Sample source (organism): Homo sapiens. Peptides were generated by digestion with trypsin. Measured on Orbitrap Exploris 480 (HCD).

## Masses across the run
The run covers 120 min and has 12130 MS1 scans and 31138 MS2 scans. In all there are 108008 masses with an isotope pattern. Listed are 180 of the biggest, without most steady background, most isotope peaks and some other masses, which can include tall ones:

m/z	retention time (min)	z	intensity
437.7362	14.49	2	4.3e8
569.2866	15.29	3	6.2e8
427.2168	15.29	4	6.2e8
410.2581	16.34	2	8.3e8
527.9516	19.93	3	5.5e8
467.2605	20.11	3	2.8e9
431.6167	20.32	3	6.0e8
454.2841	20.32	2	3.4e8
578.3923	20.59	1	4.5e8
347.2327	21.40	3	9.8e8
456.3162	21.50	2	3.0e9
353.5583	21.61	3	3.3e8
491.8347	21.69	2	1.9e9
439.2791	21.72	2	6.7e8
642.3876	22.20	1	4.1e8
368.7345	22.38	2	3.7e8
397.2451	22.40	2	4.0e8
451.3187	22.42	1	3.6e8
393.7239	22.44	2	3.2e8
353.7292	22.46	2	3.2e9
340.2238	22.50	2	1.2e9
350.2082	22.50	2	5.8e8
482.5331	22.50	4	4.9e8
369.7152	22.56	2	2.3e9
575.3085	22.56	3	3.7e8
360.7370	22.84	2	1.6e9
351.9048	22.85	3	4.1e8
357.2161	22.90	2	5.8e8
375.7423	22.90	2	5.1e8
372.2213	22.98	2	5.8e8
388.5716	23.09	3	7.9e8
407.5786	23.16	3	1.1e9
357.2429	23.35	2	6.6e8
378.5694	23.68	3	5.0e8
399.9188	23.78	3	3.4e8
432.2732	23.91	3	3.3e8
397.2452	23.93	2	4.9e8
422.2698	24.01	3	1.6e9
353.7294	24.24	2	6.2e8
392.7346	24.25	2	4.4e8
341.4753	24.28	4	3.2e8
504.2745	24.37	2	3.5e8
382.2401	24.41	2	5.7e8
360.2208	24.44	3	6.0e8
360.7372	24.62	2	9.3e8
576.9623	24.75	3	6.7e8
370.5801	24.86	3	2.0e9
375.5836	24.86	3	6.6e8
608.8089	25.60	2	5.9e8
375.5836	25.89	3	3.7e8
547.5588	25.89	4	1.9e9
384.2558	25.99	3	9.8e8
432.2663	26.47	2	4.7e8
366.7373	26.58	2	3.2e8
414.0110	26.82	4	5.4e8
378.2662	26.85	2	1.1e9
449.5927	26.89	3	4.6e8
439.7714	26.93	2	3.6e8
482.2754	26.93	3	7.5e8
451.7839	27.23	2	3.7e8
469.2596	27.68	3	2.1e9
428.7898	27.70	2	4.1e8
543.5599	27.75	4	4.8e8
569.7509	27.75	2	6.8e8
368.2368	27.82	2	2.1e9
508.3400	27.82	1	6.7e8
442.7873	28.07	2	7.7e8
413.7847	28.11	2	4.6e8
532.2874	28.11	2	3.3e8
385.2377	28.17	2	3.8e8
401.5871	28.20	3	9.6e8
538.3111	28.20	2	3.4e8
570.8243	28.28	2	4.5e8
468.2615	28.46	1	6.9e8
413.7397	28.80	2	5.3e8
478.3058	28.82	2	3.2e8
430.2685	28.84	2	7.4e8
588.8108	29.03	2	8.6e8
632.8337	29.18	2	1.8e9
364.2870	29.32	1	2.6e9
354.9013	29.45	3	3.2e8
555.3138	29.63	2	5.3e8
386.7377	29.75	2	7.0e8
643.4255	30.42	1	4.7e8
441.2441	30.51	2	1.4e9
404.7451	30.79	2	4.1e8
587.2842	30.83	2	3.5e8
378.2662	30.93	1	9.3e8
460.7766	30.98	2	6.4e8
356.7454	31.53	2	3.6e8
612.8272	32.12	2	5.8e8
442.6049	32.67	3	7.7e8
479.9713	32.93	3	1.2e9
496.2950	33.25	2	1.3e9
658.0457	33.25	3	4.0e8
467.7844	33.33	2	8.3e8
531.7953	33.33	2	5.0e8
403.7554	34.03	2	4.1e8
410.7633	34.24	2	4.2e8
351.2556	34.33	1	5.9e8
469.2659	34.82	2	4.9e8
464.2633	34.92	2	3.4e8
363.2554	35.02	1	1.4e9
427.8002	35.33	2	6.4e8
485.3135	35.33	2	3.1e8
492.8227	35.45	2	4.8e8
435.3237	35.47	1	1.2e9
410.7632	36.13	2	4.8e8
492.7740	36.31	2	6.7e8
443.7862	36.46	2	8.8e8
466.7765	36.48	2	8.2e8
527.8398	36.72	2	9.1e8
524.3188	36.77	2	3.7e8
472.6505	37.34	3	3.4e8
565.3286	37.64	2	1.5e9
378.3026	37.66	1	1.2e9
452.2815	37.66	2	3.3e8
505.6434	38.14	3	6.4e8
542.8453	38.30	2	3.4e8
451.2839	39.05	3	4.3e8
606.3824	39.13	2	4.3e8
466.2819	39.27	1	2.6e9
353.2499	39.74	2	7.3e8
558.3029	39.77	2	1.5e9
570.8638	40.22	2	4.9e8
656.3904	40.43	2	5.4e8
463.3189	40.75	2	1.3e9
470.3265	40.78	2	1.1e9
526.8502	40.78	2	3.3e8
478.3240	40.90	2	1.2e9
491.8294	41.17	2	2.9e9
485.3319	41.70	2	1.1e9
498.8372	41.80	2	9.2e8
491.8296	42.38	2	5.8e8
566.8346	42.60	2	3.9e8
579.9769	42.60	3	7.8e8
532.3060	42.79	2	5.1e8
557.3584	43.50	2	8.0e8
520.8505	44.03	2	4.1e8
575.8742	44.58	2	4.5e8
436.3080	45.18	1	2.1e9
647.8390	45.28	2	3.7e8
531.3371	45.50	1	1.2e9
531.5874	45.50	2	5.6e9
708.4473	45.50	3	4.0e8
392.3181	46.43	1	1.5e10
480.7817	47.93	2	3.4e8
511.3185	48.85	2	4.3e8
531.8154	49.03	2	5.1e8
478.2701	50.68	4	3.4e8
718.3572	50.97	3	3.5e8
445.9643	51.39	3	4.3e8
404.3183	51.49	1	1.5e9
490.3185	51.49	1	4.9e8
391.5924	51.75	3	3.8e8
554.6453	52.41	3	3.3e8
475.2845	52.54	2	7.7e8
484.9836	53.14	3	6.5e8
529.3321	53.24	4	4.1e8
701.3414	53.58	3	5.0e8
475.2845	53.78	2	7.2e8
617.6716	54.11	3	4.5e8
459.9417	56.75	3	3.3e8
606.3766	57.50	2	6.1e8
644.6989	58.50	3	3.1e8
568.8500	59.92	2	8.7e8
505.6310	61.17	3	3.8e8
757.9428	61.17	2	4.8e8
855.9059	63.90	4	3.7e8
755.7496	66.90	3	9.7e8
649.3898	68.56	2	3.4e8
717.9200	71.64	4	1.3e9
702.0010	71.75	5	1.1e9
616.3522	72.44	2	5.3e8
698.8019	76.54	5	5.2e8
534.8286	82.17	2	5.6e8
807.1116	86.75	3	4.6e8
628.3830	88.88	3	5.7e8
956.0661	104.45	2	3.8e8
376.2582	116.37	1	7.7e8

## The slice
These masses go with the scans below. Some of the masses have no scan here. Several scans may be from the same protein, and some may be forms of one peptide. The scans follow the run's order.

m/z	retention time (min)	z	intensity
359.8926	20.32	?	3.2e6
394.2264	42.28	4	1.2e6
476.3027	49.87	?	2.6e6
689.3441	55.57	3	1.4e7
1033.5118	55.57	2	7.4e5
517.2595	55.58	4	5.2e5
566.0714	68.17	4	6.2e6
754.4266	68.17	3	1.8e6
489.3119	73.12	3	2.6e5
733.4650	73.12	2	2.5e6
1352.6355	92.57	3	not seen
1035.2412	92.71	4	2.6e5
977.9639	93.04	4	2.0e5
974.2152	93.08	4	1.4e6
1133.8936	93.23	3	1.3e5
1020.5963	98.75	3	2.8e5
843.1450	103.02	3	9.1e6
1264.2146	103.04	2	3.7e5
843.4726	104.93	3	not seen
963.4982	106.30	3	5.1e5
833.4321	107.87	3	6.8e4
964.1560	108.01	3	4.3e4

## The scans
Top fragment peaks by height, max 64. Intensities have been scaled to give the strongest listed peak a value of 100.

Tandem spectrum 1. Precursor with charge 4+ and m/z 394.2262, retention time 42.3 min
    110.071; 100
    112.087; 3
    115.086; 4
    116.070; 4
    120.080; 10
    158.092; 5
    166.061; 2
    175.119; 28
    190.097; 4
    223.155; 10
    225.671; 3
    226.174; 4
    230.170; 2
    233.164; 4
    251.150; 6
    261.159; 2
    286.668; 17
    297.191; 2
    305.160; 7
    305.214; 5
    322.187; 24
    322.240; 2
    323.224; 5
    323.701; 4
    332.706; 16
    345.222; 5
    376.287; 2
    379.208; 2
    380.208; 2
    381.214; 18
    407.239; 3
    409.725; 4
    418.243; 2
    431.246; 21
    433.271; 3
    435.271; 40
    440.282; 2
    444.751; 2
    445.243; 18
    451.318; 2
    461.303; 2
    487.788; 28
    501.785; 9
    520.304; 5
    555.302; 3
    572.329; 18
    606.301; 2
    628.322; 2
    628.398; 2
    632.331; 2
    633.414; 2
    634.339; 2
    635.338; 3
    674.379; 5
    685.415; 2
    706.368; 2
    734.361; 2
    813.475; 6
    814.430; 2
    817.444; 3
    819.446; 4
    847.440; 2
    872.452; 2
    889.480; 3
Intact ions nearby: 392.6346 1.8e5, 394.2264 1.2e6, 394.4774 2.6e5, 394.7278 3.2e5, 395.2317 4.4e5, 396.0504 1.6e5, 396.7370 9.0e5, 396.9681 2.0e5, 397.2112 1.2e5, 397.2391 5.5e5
Fragment matches: y1 = 175.119, y2 = 322.187, y3 = 435.271, y4 = 572.329, y4++ = 286.668, y5 = 685.415, y7 = 813.475, y7++ = 407.239, b1 = 433.271, b3++ = 323.701, b4++ = 381.214, b5++ = 409.725, b6 = 889.480, b6++ = 445.243, b7++ = 501.785, b9+++ = 418.243, y1-NH3 = 158.092, y2-NH3 = 305.160, y4-NH3 = 555.302, b6-NH3 = 872.452, int IH-CO = 223.155, int IF-CO = 233.164, int IH = 251.150, int IF = 261.159, int GAIH = 379.208, imm(H) = 110.071, imm(R-NH3) = 112.087, imm(F) = 120.080, tag ion = 305.214
Best match: (+304.21)-QGRN(+0.98)GAIHIFR
Chance of being right: 99%
Protein: Periostin (POSTN, Q15063)

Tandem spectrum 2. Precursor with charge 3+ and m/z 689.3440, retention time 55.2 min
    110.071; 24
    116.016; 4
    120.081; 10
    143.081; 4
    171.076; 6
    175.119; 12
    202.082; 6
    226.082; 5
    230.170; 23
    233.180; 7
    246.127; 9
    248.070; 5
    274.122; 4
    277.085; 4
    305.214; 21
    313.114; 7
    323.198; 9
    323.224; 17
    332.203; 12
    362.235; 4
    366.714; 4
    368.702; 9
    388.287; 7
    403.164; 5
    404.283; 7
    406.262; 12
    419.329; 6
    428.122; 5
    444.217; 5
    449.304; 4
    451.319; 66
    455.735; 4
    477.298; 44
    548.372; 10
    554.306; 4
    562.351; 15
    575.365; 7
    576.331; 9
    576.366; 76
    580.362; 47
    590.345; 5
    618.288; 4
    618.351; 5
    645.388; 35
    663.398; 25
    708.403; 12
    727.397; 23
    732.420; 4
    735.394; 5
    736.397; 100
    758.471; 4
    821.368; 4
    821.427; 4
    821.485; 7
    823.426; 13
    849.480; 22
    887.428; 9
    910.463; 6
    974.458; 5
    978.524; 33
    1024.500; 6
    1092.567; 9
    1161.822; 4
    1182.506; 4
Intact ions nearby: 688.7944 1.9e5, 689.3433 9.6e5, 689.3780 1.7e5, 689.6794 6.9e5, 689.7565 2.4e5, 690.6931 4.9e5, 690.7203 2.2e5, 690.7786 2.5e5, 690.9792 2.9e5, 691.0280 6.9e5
Fragment matches: y1 = 451.319, y2 = 580.362, y3 = 727.397, y4 = 887.428, y4++ = 444.217, y5 = 974.458, b1 = 406.262, b2 = 477.298, b3 = 576.366, b4 = 736.397, b5 = 849.480, b6 = 978.524, b7 = 1092.567, y2-H2O = 562.351, y3-CH4SO = 663.398, y4-CH4SO = 823.426, y5-CH4SO = 910.463, y6-CH4SO = 1024.500, a2 = 449.304, a3 = 548.372, a4 = 708.403, a5 = 821.485, int NS = 202.082, int C(+57.02)I-CO = 246.127, int SC(+57.02) = 248.070, int C(+57.02)I = 274.122, int M(+15.99)E = 277.085, int C(+57.02)IE = 403.164, tag ion = 305.214
Best match: (+304.21)-TAVC(+57.02)IENSC(+57.02)M(+15.99)EK(+304.21)
Chance of being right: 99%
Protein: Periostin (POSTN, Q15063)

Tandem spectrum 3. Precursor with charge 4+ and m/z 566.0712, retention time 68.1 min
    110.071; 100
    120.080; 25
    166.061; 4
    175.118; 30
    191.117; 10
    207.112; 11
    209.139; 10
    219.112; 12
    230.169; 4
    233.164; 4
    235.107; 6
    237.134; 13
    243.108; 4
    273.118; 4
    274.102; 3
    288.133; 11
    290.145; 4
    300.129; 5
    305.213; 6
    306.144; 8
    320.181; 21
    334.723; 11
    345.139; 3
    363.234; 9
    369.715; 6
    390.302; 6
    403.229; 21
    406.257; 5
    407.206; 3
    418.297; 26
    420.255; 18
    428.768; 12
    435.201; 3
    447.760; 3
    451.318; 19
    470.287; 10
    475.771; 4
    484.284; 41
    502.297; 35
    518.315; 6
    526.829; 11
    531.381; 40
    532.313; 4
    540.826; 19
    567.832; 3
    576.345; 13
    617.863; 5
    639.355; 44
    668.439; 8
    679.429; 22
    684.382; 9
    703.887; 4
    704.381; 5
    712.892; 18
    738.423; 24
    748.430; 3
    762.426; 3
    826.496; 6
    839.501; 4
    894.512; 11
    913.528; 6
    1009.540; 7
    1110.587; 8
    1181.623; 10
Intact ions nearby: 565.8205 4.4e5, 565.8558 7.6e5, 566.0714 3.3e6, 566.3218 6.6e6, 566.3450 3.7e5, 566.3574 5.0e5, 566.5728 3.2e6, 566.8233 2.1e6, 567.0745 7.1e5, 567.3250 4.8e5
Fragment matches: y1 = 175.118, y2 = 290.145, y3 = 403.229, y4 = 502.297, y5 = 639.355, y5++ = 320.181, y6 = 738.423, y6++ = 369.715, y8 = 894.512, y8++ = 447.760, y9 = 1009.540, y10 = 1110.587, y11 = 1181.623, b1 = 418.297, b2 = 531.381, b3 = 668.439, b3++ = 334.723, b4++ = 363.234, b5 = 839.501, b5++ = 420.255, b6++ = 484.284, b7++ = 540.826, b8++ = 576.345, b10++ = 684.382, b11++ = 712.892, b12++ = 762.426, y2-NH3 = 273.118, b6-NH3++ = 475.771, b7-NH3++ = 532.313, b8-NH3++ = 567.832, b9-H2O++ = 617.863, b11-H2O++ = 703.887, b11-NH3++ = 704.381, a1 = 390.302, int VH-CO = 209.139, int VH = 237.134, int NQ = 243.108, int TN(+0.98)G = 274.102, int GNQ = 300.129, int ATN(+0.98)G = 345.139, imm(H) = 110.071, tag ion = 305.213
Best match: (+304.21)-IIHGNQIATN(+0.98)GVVHVIDR
Chance of being right: 99%
Protein: Periostin (POSTN, Q15063)

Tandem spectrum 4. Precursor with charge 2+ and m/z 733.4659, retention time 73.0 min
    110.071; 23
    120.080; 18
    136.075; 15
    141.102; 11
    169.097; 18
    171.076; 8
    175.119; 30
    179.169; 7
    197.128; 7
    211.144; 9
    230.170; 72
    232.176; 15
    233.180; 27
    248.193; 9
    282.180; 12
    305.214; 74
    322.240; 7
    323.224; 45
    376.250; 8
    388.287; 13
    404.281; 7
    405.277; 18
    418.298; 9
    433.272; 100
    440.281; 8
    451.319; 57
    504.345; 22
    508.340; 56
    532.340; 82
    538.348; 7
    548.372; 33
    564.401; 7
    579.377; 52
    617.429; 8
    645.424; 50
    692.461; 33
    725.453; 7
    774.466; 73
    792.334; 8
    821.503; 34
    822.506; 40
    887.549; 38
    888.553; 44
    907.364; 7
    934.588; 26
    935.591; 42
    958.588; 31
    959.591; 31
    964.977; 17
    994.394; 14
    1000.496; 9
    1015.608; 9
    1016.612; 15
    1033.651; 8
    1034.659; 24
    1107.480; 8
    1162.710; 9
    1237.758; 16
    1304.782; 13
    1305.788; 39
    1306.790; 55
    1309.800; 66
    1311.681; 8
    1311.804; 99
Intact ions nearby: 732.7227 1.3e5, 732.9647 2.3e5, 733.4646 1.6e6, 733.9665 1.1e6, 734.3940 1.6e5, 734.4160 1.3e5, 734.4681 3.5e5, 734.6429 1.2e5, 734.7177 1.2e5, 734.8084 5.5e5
Fragment matches: y1 = 451.319, y2 = 508.340, y3 = 579.377, y4 = 692.461, y5 = 821.503, y6 = 934.588, y7 = 1033.651, b1 = 433.272, b2 = 532.340, b3 = 645.424, b4 = 774.466, b5 = 887.549, b6 = 958.588, b7 = 1015.608, a1 = 405.277, a2 = 504.345, a3 = 617.429, tag ion = 305.214, b6 isotope = 959.591
Best match: (+304.21)-QVIELAGK(+304.21)
Chance of being right: 99%
Protein: Periostin (POSTN, Q15063)

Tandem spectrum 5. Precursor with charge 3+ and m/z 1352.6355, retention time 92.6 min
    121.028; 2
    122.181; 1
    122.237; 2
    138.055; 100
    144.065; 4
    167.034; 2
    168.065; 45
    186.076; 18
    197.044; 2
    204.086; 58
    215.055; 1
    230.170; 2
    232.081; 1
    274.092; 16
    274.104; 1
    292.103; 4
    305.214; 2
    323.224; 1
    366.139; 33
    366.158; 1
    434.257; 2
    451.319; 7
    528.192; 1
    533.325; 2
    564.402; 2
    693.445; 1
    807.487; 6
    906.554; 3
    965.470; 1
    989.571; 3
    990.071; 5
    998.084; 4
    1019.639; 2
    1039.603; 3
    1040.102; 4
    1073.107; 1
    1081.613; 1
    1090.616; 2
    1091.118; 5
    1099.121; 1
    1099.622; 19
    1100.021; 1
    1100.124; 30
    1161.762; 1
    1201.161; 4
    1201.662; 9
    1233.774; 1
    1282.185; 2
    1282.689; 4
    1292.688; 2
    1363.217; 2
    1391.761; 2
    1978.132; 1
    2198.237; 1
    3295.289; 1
Fragment matches: y1 = 451.319, y2 = 564.402, y3 = 693.445, y4 = 807.487, y5 = 906.554, y6 = 1019.639, y8 = 1233.774, b1 = 434.257, b2 = 533.325, oxonium HexNAc fragment = 138.055, oxonium HexNAc fragment = 144.065, oxonium HexNAc-2H2O = 168.065, oxonium HexNAc-H2O = 186.076, oxonium HexNAc = 204.086, oxonium HexHexNAc = 366.139, oxonium Hex2HexNAc = 528.192, Y0++ = 998.084, Y1++ = 1099.622, Y2++ = 1201.161, Y3++ = 1282.185, Y4++ = 1363.217, Y1 = 2198.237, tag ion = 305.214, Y1++ isotope = 1100.124, Y2++ isotope = 1201.662, Y3++ isotope = 1282.689
Best match: (+304.21)-EVNDTLLVNELK(+304.21) plus an N-glycan near 2061 Da; its composition is open
Chance of being right: 90%
Protein: Periostin (POSTN, Q15063)

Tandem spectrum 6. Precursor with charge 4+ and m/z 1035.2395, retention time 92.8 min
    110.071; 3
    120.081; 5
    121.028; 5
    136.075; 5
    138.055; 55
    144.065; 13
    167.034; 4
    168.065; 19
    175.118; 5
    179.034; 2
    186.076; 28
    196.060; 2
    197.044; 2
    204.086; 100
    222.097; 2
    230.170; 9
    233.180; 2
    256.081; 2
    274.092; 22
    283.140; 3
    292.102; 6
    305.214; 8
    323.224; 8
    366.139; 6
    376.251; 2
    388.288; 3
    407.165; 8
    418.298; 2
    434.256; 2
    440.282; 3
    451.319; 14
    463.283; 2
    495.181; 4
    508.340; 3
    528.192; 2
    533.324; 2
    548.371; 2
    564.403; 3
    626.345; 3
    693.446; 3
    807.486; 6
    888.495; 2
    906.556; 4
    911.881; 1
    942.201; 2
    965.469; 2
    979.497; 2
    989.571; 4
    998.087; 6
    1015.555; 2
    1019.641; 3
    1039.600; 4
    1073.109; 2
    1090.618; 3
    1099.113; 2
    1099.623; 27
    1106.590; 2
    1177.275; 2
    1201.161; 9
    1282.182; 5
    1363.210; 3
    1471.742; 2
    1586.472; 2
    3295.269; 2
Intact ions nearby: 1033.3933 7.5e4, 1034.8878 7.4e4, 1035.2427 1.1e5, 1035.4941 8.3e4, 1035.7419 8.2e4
Fragment matches: y1 = 451.319, y2 = 564.403, y3 = 693.446, y4 = 807.486, y5 = 906.556, y6 = 1019.641, b1 = 434.256, b2 = 533.324, oxonium HexNAc fragment = 138.055, oxonium HexNAc fragment = 144.065, oxonium HexNAc-2H2O = 168.065, oxonium HexNAc-H2O = 186.076, oxonium HexNAc = 204.086, oxonium HexHexNAc = 366.139, oxonium Hex2HexNAc = 528.192, Y0++ = 998.087, Y1++ = 1099.623, Y2++ = 1201.161, Y3++ = 1282.182, Y4++ = 1363.210, int LLVN = 440.282, tag ion = 305.214
Best match: (+304.21)-EVNDTLLVNELK(+304.21), glycosylated (about 2143 Da of glycan, composition uncertain)
Chance of being right: 90%
Protein: Periostin (POSTN, Q15063)

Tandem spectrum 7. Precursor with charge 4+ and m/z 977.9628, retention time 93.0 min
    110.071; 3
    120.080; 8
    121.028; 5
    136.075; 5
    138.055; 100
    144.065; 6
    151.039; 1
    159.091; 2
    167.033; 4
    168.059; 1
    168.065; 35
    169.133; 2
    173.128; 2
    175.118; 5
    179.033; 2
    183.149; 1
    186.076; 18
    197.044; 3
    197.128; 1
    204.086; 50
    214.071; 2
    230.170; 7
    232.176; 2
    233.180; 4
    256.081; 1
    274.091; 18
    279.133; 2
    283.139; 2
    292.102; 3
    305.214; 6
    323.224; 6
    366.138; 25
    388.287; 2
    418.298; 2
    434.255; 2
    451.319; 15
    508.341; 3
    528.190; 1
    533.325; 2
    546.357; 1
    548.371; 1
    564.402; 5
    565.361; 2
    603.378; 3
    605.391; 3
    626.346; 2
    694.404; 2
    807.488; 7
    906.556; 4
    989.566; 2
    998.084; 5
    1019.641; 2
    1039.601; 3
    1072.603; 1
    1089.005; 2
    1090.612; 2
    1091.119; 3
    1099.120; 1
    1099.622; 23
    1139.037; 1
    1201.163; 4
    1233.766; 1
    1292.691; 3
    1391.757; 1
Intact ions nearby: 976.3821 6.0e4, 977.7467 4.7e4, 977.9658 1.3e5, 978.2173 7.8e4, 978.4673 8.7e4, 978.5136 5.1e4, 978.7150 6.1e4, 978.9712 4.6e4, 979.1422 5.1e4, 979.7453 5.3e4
Fragment matches: y1 = 451.319, y2 = 564.402, y4 = 807.488, y5 = 906.556, y6 = 1019.641, y8 = 1233.766, b1 = 434.255, b2 = 533.325, oxonium HexNAc fragment = 138.055, oxonium HexNAc fragment = 144.065, oxonium HexNAc-2H2O = 168.065, oxonium HexNAc-H2O = 186.076, oxonium HexNAc = 204.086, oxonium NeuAc-H2O = 274.091, oxonium NeuAc = 292.102, oxonium HexHexNAc = 366.138, oxonium Hex2HexNAc = 528.190, Y0++ = 998.084, Y1++ = 1099.622, Y2++ = 1201.163, tag ion = 305.214
Best match: (+304.21)-EVN(+1913.68)DTLLVNELK(+304.21)
Chance of being right: 90%
Protein: Periostin (POSTN, Q15063)

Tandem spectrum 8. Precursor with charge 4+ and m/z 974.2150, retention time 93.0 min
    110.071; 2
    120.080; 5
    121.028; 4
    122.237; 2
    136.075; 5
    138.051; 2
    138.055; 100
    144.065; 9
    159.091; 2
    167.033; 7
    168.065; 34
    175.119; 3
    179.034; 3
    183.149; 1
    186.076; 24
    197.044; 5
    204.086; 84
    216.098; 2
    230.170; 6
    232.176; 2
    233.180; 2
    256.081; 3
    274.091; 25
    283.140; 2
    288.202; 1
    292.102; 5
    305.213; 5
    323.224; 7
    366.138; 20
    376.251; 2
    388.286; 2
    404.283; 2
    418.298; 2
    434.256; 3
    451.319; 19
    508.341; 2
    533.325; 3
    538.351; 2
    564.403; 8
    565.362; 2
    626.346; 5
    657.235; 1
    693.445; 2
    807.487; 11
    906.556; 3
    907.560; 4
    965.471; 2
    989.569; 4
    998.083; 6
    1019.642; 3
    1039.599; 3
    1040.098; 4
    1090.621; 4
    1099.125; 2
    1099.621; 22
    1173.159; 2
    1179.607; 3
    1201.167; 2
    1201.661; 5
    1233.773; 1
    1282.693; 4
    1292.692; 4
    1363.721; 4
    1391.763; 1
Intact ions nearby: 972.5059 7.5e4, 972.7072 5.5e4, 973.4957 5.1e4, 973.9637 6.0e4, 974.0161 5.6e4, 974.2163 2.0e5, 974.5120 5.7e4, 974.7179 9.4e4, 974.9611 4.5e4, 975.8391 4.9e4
Fragment matches: y1 = 451.319, y2 = 564.403, y3 = 693.445, y4 = 807.487, y5 = 906.556, y6 = 1019.642, y8 = 1233.773, b1 = 434.256, b2 = 533.325, oxonium HexNAc fragment = 138.055, oxonium HexNAc fragment = 144.065, oxonium HexNAc-2H2O = 168.065, oxonium HexNAc-H2O = 186.076, oxonium HexNAc = 204.086, oxonium HexHexNAc = 366.138, Y0++ = 998.083, Y1++ = 1099.621, Y2++ = 1201.167, tag ion = 305.213, Y2++ isotope = 1201.661
Best match: (+304.21)-EVNDTLLVNELK(+304.21) plus an N-glycan near 1899 Da; its composition is open
Chance of being right: 90%
Protein: Periostin (POSTN, Q15063)

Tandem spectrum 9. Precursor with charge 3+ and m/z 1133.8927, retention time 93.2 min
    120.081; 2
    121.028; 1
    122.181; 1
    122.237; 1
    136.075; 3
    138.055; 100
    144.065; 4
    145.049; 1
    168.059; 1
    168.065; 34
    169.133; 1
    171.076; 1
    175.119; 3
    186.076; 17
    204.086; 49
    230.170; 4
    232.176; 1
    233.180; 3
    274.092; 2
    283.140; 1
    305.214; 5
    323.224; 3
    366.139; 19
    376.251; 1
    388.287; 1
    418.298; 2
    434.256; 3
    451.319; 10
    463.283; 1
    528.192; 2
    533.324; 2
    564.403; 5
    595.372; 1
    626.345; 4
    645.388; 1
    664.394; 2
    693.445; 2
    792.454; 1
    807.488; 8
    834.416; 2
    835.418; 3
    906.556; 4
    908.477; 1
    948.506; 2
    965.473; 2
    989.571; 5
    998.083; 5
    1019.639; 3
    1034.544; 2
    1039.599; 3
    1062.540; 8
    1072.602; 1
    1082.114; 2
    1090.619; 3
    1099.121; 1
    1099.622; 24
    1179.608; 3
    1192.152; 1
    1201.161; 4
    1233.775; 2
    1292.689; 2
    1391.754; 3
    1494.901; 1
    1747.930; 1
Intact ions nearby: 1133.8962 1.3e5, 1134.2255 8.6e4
Fragment matches: y1 = 451.319, y2 = 564.403, y3 = 693.445, y4 = 807.488, y5 = 906.556, y6 = 1019.639, y8 = 1233.775, b1 = 434.256, b2 = 533.324, oxonium HexNAc fragment = 138.055, oxonium HexNAc fragment = 144.065, oxonium HexNAc-2H2O = 168.065, oxonium HexNAc-H2O = 186.076, oxonium HexNAc = 204.086, oxonium HexHexNAc = 366.139, oxonium Hex2HexNAc = 528.192, Y0++ = 998.083, Y1++ = 1099.622, Y2++ = 1201.161, tag ion = 305.214
Best match: (+304.21)-EVNDTLLVNELK(+304.21), glycosylated (about 1403 Da of glycan, composition uncertain), taking the precursor as the M+1 isotope peak
Chance of being right: 90%
Protein: Periostin (POSTN, Q15063)

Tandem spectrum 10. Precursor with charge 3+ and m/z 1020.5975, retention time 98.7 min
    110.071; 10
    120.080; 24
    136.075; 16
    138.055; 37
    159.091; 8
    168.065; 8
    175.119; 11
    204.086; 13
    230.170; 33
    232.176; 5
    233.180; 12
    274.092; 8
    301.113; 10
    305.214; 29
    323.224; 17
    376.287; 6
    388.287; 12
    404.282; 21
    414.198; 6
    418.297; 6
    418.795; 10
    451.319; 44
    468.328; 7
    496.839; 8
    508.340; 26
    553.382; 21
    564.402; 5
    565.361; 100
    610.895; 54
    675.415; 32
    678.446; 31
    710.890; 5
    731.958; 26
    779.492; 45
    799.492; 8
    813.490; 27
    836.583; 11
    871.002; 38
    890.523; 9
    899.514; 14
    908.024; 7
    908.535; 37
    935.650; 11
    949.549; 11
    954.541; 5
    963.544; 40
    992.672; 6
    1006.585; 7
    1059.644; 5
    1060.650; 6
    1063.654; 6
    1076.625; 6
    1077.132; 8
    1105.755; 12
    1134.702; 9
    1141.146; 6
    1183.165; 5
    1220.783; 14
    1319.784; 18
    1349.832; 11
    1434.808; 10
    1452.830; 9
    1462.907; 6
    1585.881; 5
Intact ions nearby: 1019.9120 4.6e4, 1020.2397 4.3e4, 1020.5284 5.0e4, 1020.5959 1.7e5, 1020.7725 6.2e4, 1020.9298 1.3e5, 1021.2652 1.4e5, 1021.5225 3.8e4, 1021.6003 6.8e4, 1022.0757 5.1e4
Fragment matches: y1 = 451.319, y2 = 508.340, y3 = 565.361, y4 = 678.446, y5 = 779.492, y6 = 908.535, y8 = 1134.702, y10 = 1319.784, y11 = 1434.808, b1 = 404.282, b2 = 836.583, b2++ = 418.795, b3 = 935.650, b3++ = 468.328, b4 = 992.672, b4++ = 496.839, b5 = 1105.755, b5++ = 553.382, b6 = 1220.783, b6++ = 610.895, b7 = 1349.832, b7++ = 675.415, b8 = 1462.907, b8++ = 731.958, b9++ = 813.490, b10++ = 871.002, b11++ = 899.514, b12++ = 963.544, b14++ = 1076.625, b15++ = 1141.146, y6-H2O = 890.523, b12-H2O++ = 954.541, b16-NH3++ = 1183.165, a1 = 376.287, int N(+0.98)GQ = 301.113, int N(+0.98)GQI = 414.198, imm(Y) = 136.075, tag ion = 305.214, b14++ isotope = 1077.132
Best match: (+304.21)-VK(+304.21)VGLN(+0.98)ELYN(+0.98)GQILETIGGK(+304.21)
Chance of being right: 99%
Protein: Periostin (POSTN, Q15063)

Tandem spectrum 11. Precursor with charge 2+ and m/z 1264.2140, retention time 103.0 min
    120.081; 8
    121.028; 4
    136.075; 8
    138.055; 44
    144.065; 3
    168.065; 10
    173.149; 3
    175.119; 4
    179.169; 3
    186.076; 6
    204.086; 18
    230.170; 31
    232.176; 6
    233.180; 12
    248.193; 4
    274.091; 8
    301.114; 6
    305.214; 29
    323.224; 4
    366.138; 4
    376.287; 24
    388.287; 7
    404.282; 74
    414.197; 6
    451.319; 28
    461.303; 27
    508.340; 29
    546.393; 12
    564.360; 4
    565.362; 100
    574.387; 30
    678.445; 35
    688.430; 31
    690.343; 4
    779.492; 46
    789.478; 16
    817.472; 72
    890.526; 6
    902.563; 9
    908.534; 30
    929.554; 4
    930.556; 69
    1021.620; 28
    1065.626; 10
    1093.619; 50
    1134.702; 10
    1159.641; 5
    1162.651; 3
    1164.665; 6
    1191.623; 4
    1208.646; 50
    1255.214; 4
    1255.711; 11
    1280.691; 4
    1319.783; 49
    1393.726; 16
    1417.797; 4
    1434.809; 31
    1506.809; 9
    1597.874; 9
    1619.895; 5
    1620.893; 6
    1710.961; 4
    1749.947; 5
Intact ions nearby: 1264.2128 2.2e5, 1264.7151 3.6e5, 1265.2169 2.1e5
Against scan 10, the neutral mass is about 532.36 Da lighter. Recurring here: scan 10's y2, y3, y4, y5, y6, y8, y10 and y11. Shifted by that mass: that scan's b6 to 688.430 (b4 here), b7 to 817.472 (b5 here), b8 to 930.556 (b6 here).
Fragment matches: y1 = 451.319, y2 = 508.340, y3 = 565.362, y4 = 678.445, y5 = 779.492, y6 = 908.534, y7 = 1021.620, y8 = 1134.702, y10 = 1319.783, y11 = 1434.809, y12 = 1597.874, y13 = 1710.961, b1 = 404.282, b2 = 461.303, b3 = 574.387, b4 = 688.430, b5 = 817.472, b6 = 930.556, b7 = 1093.619, b8 = 1208.646, b10 = 1393.726, b11 = 1506.809, b12 = 1619.895, y6-H2O = 890.526, b8-NH3 = 1191.623, a1 = 376.287, a3 = 546.393, a5 = 789.478, a6 = 902.563, a7 = 1065.626, prec-H2O++ = 1255.214, prec-NH3++ = 1255.711, int N(+0.98)GQ = 301.114, int GLNE = 414.197, imm(Y) = 136.075, tag ion = 305.214, b12 isotope = 1620.893
Best match: (+304.21)-VGLNELYN(+0.98)GQILETIGGK(+304.21)
Chance of being right: 99%
Protein: Periostin (POSTN, Q15063)

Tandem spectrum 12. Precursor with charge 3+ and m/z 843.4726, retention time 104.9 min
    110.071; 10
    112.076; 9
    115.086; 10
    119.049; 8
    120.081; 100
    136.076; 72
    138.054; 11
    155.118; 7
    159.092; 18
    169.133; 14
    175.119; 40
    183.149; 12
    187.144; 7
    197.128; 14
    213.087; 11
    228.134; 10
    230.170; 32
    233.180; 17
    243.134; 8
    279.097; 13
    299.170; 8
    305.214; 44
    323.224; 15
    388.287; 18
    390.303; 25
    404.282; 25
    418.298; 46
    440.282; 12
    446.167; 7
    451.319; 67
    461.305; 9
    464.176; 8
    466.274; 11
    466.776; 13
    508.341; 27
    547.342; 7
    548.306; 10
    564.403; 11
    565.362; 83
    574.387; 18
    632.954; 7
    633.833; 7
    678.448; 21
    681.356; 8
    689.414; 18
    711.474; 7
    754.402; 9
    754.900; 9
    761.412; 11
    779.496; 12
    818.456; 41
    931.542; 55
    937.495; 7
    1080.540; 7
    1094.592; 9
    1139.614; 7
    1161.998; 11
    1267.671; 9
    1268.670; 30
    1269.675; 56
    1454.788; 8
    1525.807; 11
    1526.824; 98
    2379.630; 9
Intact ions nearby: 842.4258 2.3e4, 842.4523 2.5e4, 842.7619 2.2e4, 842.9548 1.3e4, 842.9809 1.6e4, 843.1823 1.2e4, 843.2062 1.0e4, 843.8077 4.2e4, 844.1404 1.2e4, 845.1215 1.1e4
Relative to scan 11, the neutral mass is about 0.98 Da heavier. The peaks in common include scan 11's b1, b2, b3, y1, y2, y3, y4 and y5. Moved by the same mass: that scan's b4 to 689.414, b5 to 818.456, b6 to 931.542.
Fragment matches: y1 = 451.319, y2 = 508.341, y3 = 565.362, y4 = 678.448, y5 = 779.496, b1 = 404.282, b2 = 461.305, b3 = 574.387, b4 = 689.414, b5 = 818.456, b6 = 931.542, int IGG = 228.134, int GQI = 299.170, int YN(+0.98)GQ = 464.176, imm(Y) = 136.076, tag ion = 305.214
Best match: (+304.21)-VGLN(+0.98)ELYN(+0.98)GQILETIGGK(+304.21)
Chance of being right: 98%
Protein: Periostin (POSTN, Q15063)

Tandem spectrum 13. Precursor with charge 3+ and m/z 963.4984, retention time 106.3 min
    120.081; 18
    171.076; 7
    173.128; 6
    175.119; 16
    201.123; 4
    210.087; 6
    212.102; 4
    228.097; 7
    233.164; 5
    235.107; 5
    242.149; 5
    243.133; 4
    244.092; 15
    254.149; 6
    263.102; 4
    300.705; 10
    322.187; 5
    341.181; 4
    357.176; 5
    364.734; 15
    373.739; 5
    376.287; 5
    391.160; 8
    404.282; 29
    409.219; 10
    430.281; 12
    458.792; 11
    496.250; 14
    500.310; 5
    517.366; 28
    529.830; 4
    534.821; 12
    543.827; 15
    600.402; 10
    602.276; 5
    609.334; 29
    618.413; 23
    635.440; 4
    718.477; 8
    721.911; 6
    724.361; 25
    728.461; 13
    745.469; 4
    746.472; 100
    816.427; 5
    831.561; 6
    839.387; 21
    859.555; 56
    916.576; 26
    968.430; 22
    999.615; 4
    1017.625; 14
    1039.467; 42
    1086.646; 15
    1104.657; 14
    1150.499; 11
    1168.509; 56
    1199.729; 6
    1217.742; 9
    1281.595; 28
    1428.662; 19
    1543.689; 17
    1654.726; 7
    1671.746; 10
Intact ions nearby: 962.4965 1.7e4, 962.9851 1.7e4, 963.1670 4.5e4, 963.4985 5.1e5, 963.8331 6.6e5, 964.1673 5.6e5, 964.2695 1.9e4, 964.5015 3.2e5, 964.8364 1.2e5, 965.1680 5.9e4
Fragment matches: y1 = 175.119, y2 = 322.187, y3 = 409.219, y4 = 496.250, y5 = 609.334, y6 = 724.361, y7 = 839.387, y8 = 968.430, y9 = 1039.467, y10 = 1168.509, y11 = 1281.595, y12 = 1428.662, y13 = 1543.689, y14 = 1671.746, b1 = 404.282, b2 = 517.366, b3 = 618.413, b4 = 746.472, b5 = 859.555, b6 = 916.576, b7 = 1017.625, b8 = 1104.657, b9 = 1217.742, y10-H2O = 1150.499, y14-NH3 = 1654.726, b3-H2O = 600.402, b4-H2O = 728.461, b7-H2O = 999.615, b8-H2O = 1086.646, b9-H2O = 1199.729, a1 = 376.287, a4 = 718.477, a5 = 831.561, int SI-CO = 173.128, int SI = 201.123, int SF = 235.107, int QI = 242.149, int IE = 243.133, int QD = 244.092, int DF = 263.102, int IQD = 357.176, int QDF = 391.160, imm(F) = 120.081
Best match: (+304.21)-VLTQIGTSIQDFIEAEDDLSSFR
Chance of being right: 99%
Protein: Periostin (POSTN, Q15063)

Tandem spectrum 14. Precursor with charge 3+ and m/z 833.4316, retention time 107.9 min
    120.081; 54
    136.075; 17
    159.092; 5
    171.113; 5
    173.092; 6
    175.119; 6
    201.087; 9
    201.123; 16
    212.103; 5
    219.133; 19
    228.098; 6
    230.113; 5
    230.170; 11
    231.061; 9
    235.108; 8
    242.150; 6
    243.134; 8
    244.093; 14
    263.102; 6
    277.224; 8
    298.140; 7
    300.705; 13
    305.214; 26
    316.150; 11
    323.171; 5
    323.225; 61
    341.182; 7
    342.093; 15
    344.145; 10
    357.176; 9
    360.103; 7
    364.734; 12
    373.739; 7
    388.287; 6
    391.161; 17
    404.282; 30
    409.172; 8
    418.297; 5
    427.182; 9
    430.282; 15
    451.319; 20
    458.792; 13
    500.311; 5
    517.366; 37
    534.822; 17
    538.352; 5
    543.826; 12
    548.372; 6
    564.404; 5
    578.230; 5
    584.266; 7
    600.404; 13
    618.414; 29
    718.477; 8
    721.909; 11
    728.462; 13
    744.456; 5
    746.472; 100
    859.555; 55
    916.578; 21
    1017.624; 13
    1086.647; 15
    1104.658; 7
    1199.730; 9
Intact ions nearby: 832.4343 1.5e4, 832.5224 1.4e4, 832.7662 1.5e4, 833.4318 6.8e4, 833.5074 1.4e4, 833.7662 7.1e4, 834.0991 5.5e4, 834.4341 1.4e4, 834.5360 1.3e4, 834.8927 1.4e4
Compared with scan 13, this peptide measures about 390.20 Da lighter. The peaks in common include scan 13's b1, b2, b3, b4, b5, b6, b7 and b8. Shifted by that mass: scan 13's y5 to 219.133 (y2 here), y8 to 578.230 (y5 here).
Fragment matches: y2 = 219.133, y5 = 578.230, b1 = 404.282, b2 = 517.366, b3 = 618.414, b4 = 746.472, b5 = 859.555, b6 = 916.578, b7 = 1017.624, b8 = 1104.658, y2-H2O = 201.123, y3-H2O = 316.150, b3-H2O = 600.404, b4-H2O = 728.462, b8-H2O = 1086.647, b9-H2O = 1199.730, a4 = 718.477, int IG = 171.113, int EA-CO = 173.092, int EA = 201.087, int TQ-H2O = 212.103, int TQ = 230.113, int DD = 231.061, int DF-CO = 235.108, int QI = 242.150, int IE = 243.134, int QD = 244.093, int DF = 263.102, int EDD-H2O = 342.093, int DDL = 344.145, int IQD = 357.176, int EDD = 360.103, int QDF = 391.161, imm(F) = 120.081, tag ion = 305.214
Best match: (+304.21)-VLTQIGTSIQDFIEAEDDLS
Chance of being right: 99%
Protein: Periostin (POSTN, Q15063)

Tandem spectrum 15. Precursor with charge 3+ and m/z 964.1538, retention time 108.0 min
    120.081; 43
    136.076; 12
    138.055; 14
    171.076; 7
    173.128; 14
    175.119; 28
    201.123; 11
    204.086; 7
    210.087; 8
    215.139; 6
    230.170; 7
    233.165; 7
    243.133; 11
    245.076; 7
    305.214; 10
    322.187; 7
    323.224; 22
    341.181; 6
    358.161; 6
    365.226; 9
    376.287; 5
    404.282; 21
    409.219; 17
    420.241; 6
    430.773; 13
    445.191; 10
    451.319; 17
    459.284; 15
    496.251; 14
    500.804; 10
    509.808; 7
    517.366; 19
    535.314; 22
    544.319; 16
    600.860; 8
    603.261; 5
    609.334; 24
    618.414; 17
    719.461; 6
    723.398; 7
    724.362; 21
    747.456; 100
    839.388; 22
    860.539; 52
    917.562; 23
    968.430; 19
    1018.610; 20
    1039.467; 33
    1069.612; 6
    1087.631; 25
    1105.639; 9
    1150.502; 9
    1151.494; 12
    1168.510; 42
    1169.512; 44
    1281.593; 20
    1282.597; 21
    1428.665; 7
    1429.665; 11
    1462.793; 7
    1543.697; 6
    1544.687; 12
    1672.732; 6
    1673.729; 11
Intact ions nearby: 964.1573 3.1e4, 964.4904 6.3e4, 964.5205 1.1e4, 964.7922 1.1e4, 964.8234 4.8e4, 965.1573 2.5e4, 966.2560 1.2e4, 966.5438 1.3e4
Compared with scan 13, this peptide measures about 1.97 Da heavier. The peaks in common include that scan's y6, y7, y8, y9, y10, y11, y12 and y13.
Fragment matches: y1 = 175.119, y2 = 322.187, y3 = 409.219, y4 = 496.251, y5 = 609.334, y6 = 724.362, y7 = 839.388, y8 = 968.430, y9 = 1039.467, y10 = 1168.510, y11 = 1281.593, y12 = 1428.665, y13 = 1543.697, y14 = 1672.732, b1 = 404.282, b2 = 517.366, b3 = 618.414, b4 = 747.456, b5 = 860.539, b6 = 917.562, b7 = 1018.610, b8 = 1105.639, b11 = 1462.793, y10-H2O = 1150.502, y10-NH3 = 1151.494, b8-H2O = 1087.631, a1 = 376.287, a4 = 719.461, int SI-CO = 173.128, int SI = 201.123, int LT = 215.139, int Q(+0.98)I = 243.133, int Q(+0.98)D = 245.076, int IQ(+0.98)D = 358.161, int SIQ(+0.98)D = 445.191, imm(F) = 120.081, tag ion = 305.214, y10 isotope = 1169.512, y11 isotope = 1282.597, y12 isotope = 1429.665, y14 isotope = 1673.729
Best match: (+304.21)-VLTQ(+0.98)IGTSIQ(+0.98)DFIEAEDDLSSFR
Chance of being right: 99%
Protein: Periostin (POSTN, Q15063)

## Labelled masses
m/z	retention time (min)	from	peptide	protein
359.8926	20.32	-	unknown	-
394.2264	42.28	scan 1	(+304.21)-QGRN(+0.98)GAIHIFR	POSTN
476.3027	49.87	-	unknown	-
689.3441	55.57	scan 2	(+304.21)-TAVC(+57.02)IENSC(+57.02)M(+15.99)EK(+304.21)	POSTN
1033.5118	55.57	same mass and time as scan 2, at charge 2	(+304.21)-TAVC(+57.02)IENSC(+57.02)M(+15.99)EK(+304.21)	POSTN
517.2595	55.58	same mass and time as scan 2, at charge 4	(+304.21)-TAVC(+57.02)IENSC(+57.02)M(+15.99)EK(+304.21)	POSTN
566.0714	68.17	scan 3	(+304.21)-IIHGNQIATN(+0.98)GVVHVIDR	POSTN
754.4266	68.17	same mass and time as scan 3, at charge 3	(+304.21)-IIHGNQIATN(+0.98)GVVHVIDR	POSTN
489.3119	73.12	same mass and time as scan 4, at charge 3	(+304.21)-QVIELAGK(+304.21)	POSTN
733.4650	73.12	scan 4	(+304.21)-QVIELAGK(+304.21)	POSTN
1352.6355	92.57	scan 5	(+304.21)-EVNDTLLVNELK(+304.21) plus an N-glycan near 2061 Da; its composition is open	POSTN
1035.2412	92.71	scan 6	(+304.21)-EVNDTLLVNELK(+304.21) carrying about 2143 Da of N-glycan of unsettled composition	POSTN
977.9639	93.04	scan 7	(+304.21)-EVN(+1913.68)DTLLVNELK(+304.21)	POSTN
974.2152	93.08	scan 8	(+304.21)-EVNDTLLVNELK(+304.21) carrying about 1899 Da of N-glycan of unsettled composition	POSTN
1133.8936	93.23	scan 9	(+304.21)-EVNDTLLVNELK(+304.21), glycosylated (about 1403 Da of glycan, composition uncertain), taking the precursor as the M+1 isotope peak	POSTN
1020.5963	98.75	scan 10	(+304.21)-VK(+304.21)VGLN(+0.98)ELYN(+0.98)GQILETIGGK(+304.21)	POSTN
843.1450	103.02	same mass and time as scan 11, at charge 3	(+304.21)-VGLNELYN(+0.98)GQILETIGGK(+304.21)	POSTN
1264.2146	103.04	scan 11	(+304.21)-VGLNELYN(+0.98)GQILETIGGK(+304.21)	POSTN
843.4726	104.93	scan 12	(+304.21)-VGLN(+0.98)ELYN(+0.98)GQILETIGGK(+304.21)	POSTN
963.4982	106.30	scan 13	(+304.21)-VLTQIGTSIQDFIEAEDDLSSFR	POSTN
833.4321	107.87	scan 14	(+304.21)-VLTQIGTSIQDFIEAEDDLS	POSTN
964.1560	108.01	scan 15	(+304.21)-VLTQ(+0.98)IGTSIQ(+0.98)DFIEAEDDLSSFR	POSTN

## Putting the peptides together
- Scans 1, 2, 3, 4, 5, 6, 7, 8, 9, 10, 11, 12, 13, 14 and 15: 9 peptides of Periostin (POSTN, Q15063). These scans cover residues 211-251, 372-379, 436-455, 464-475, 479-489 and 597-608 of its 836 residues.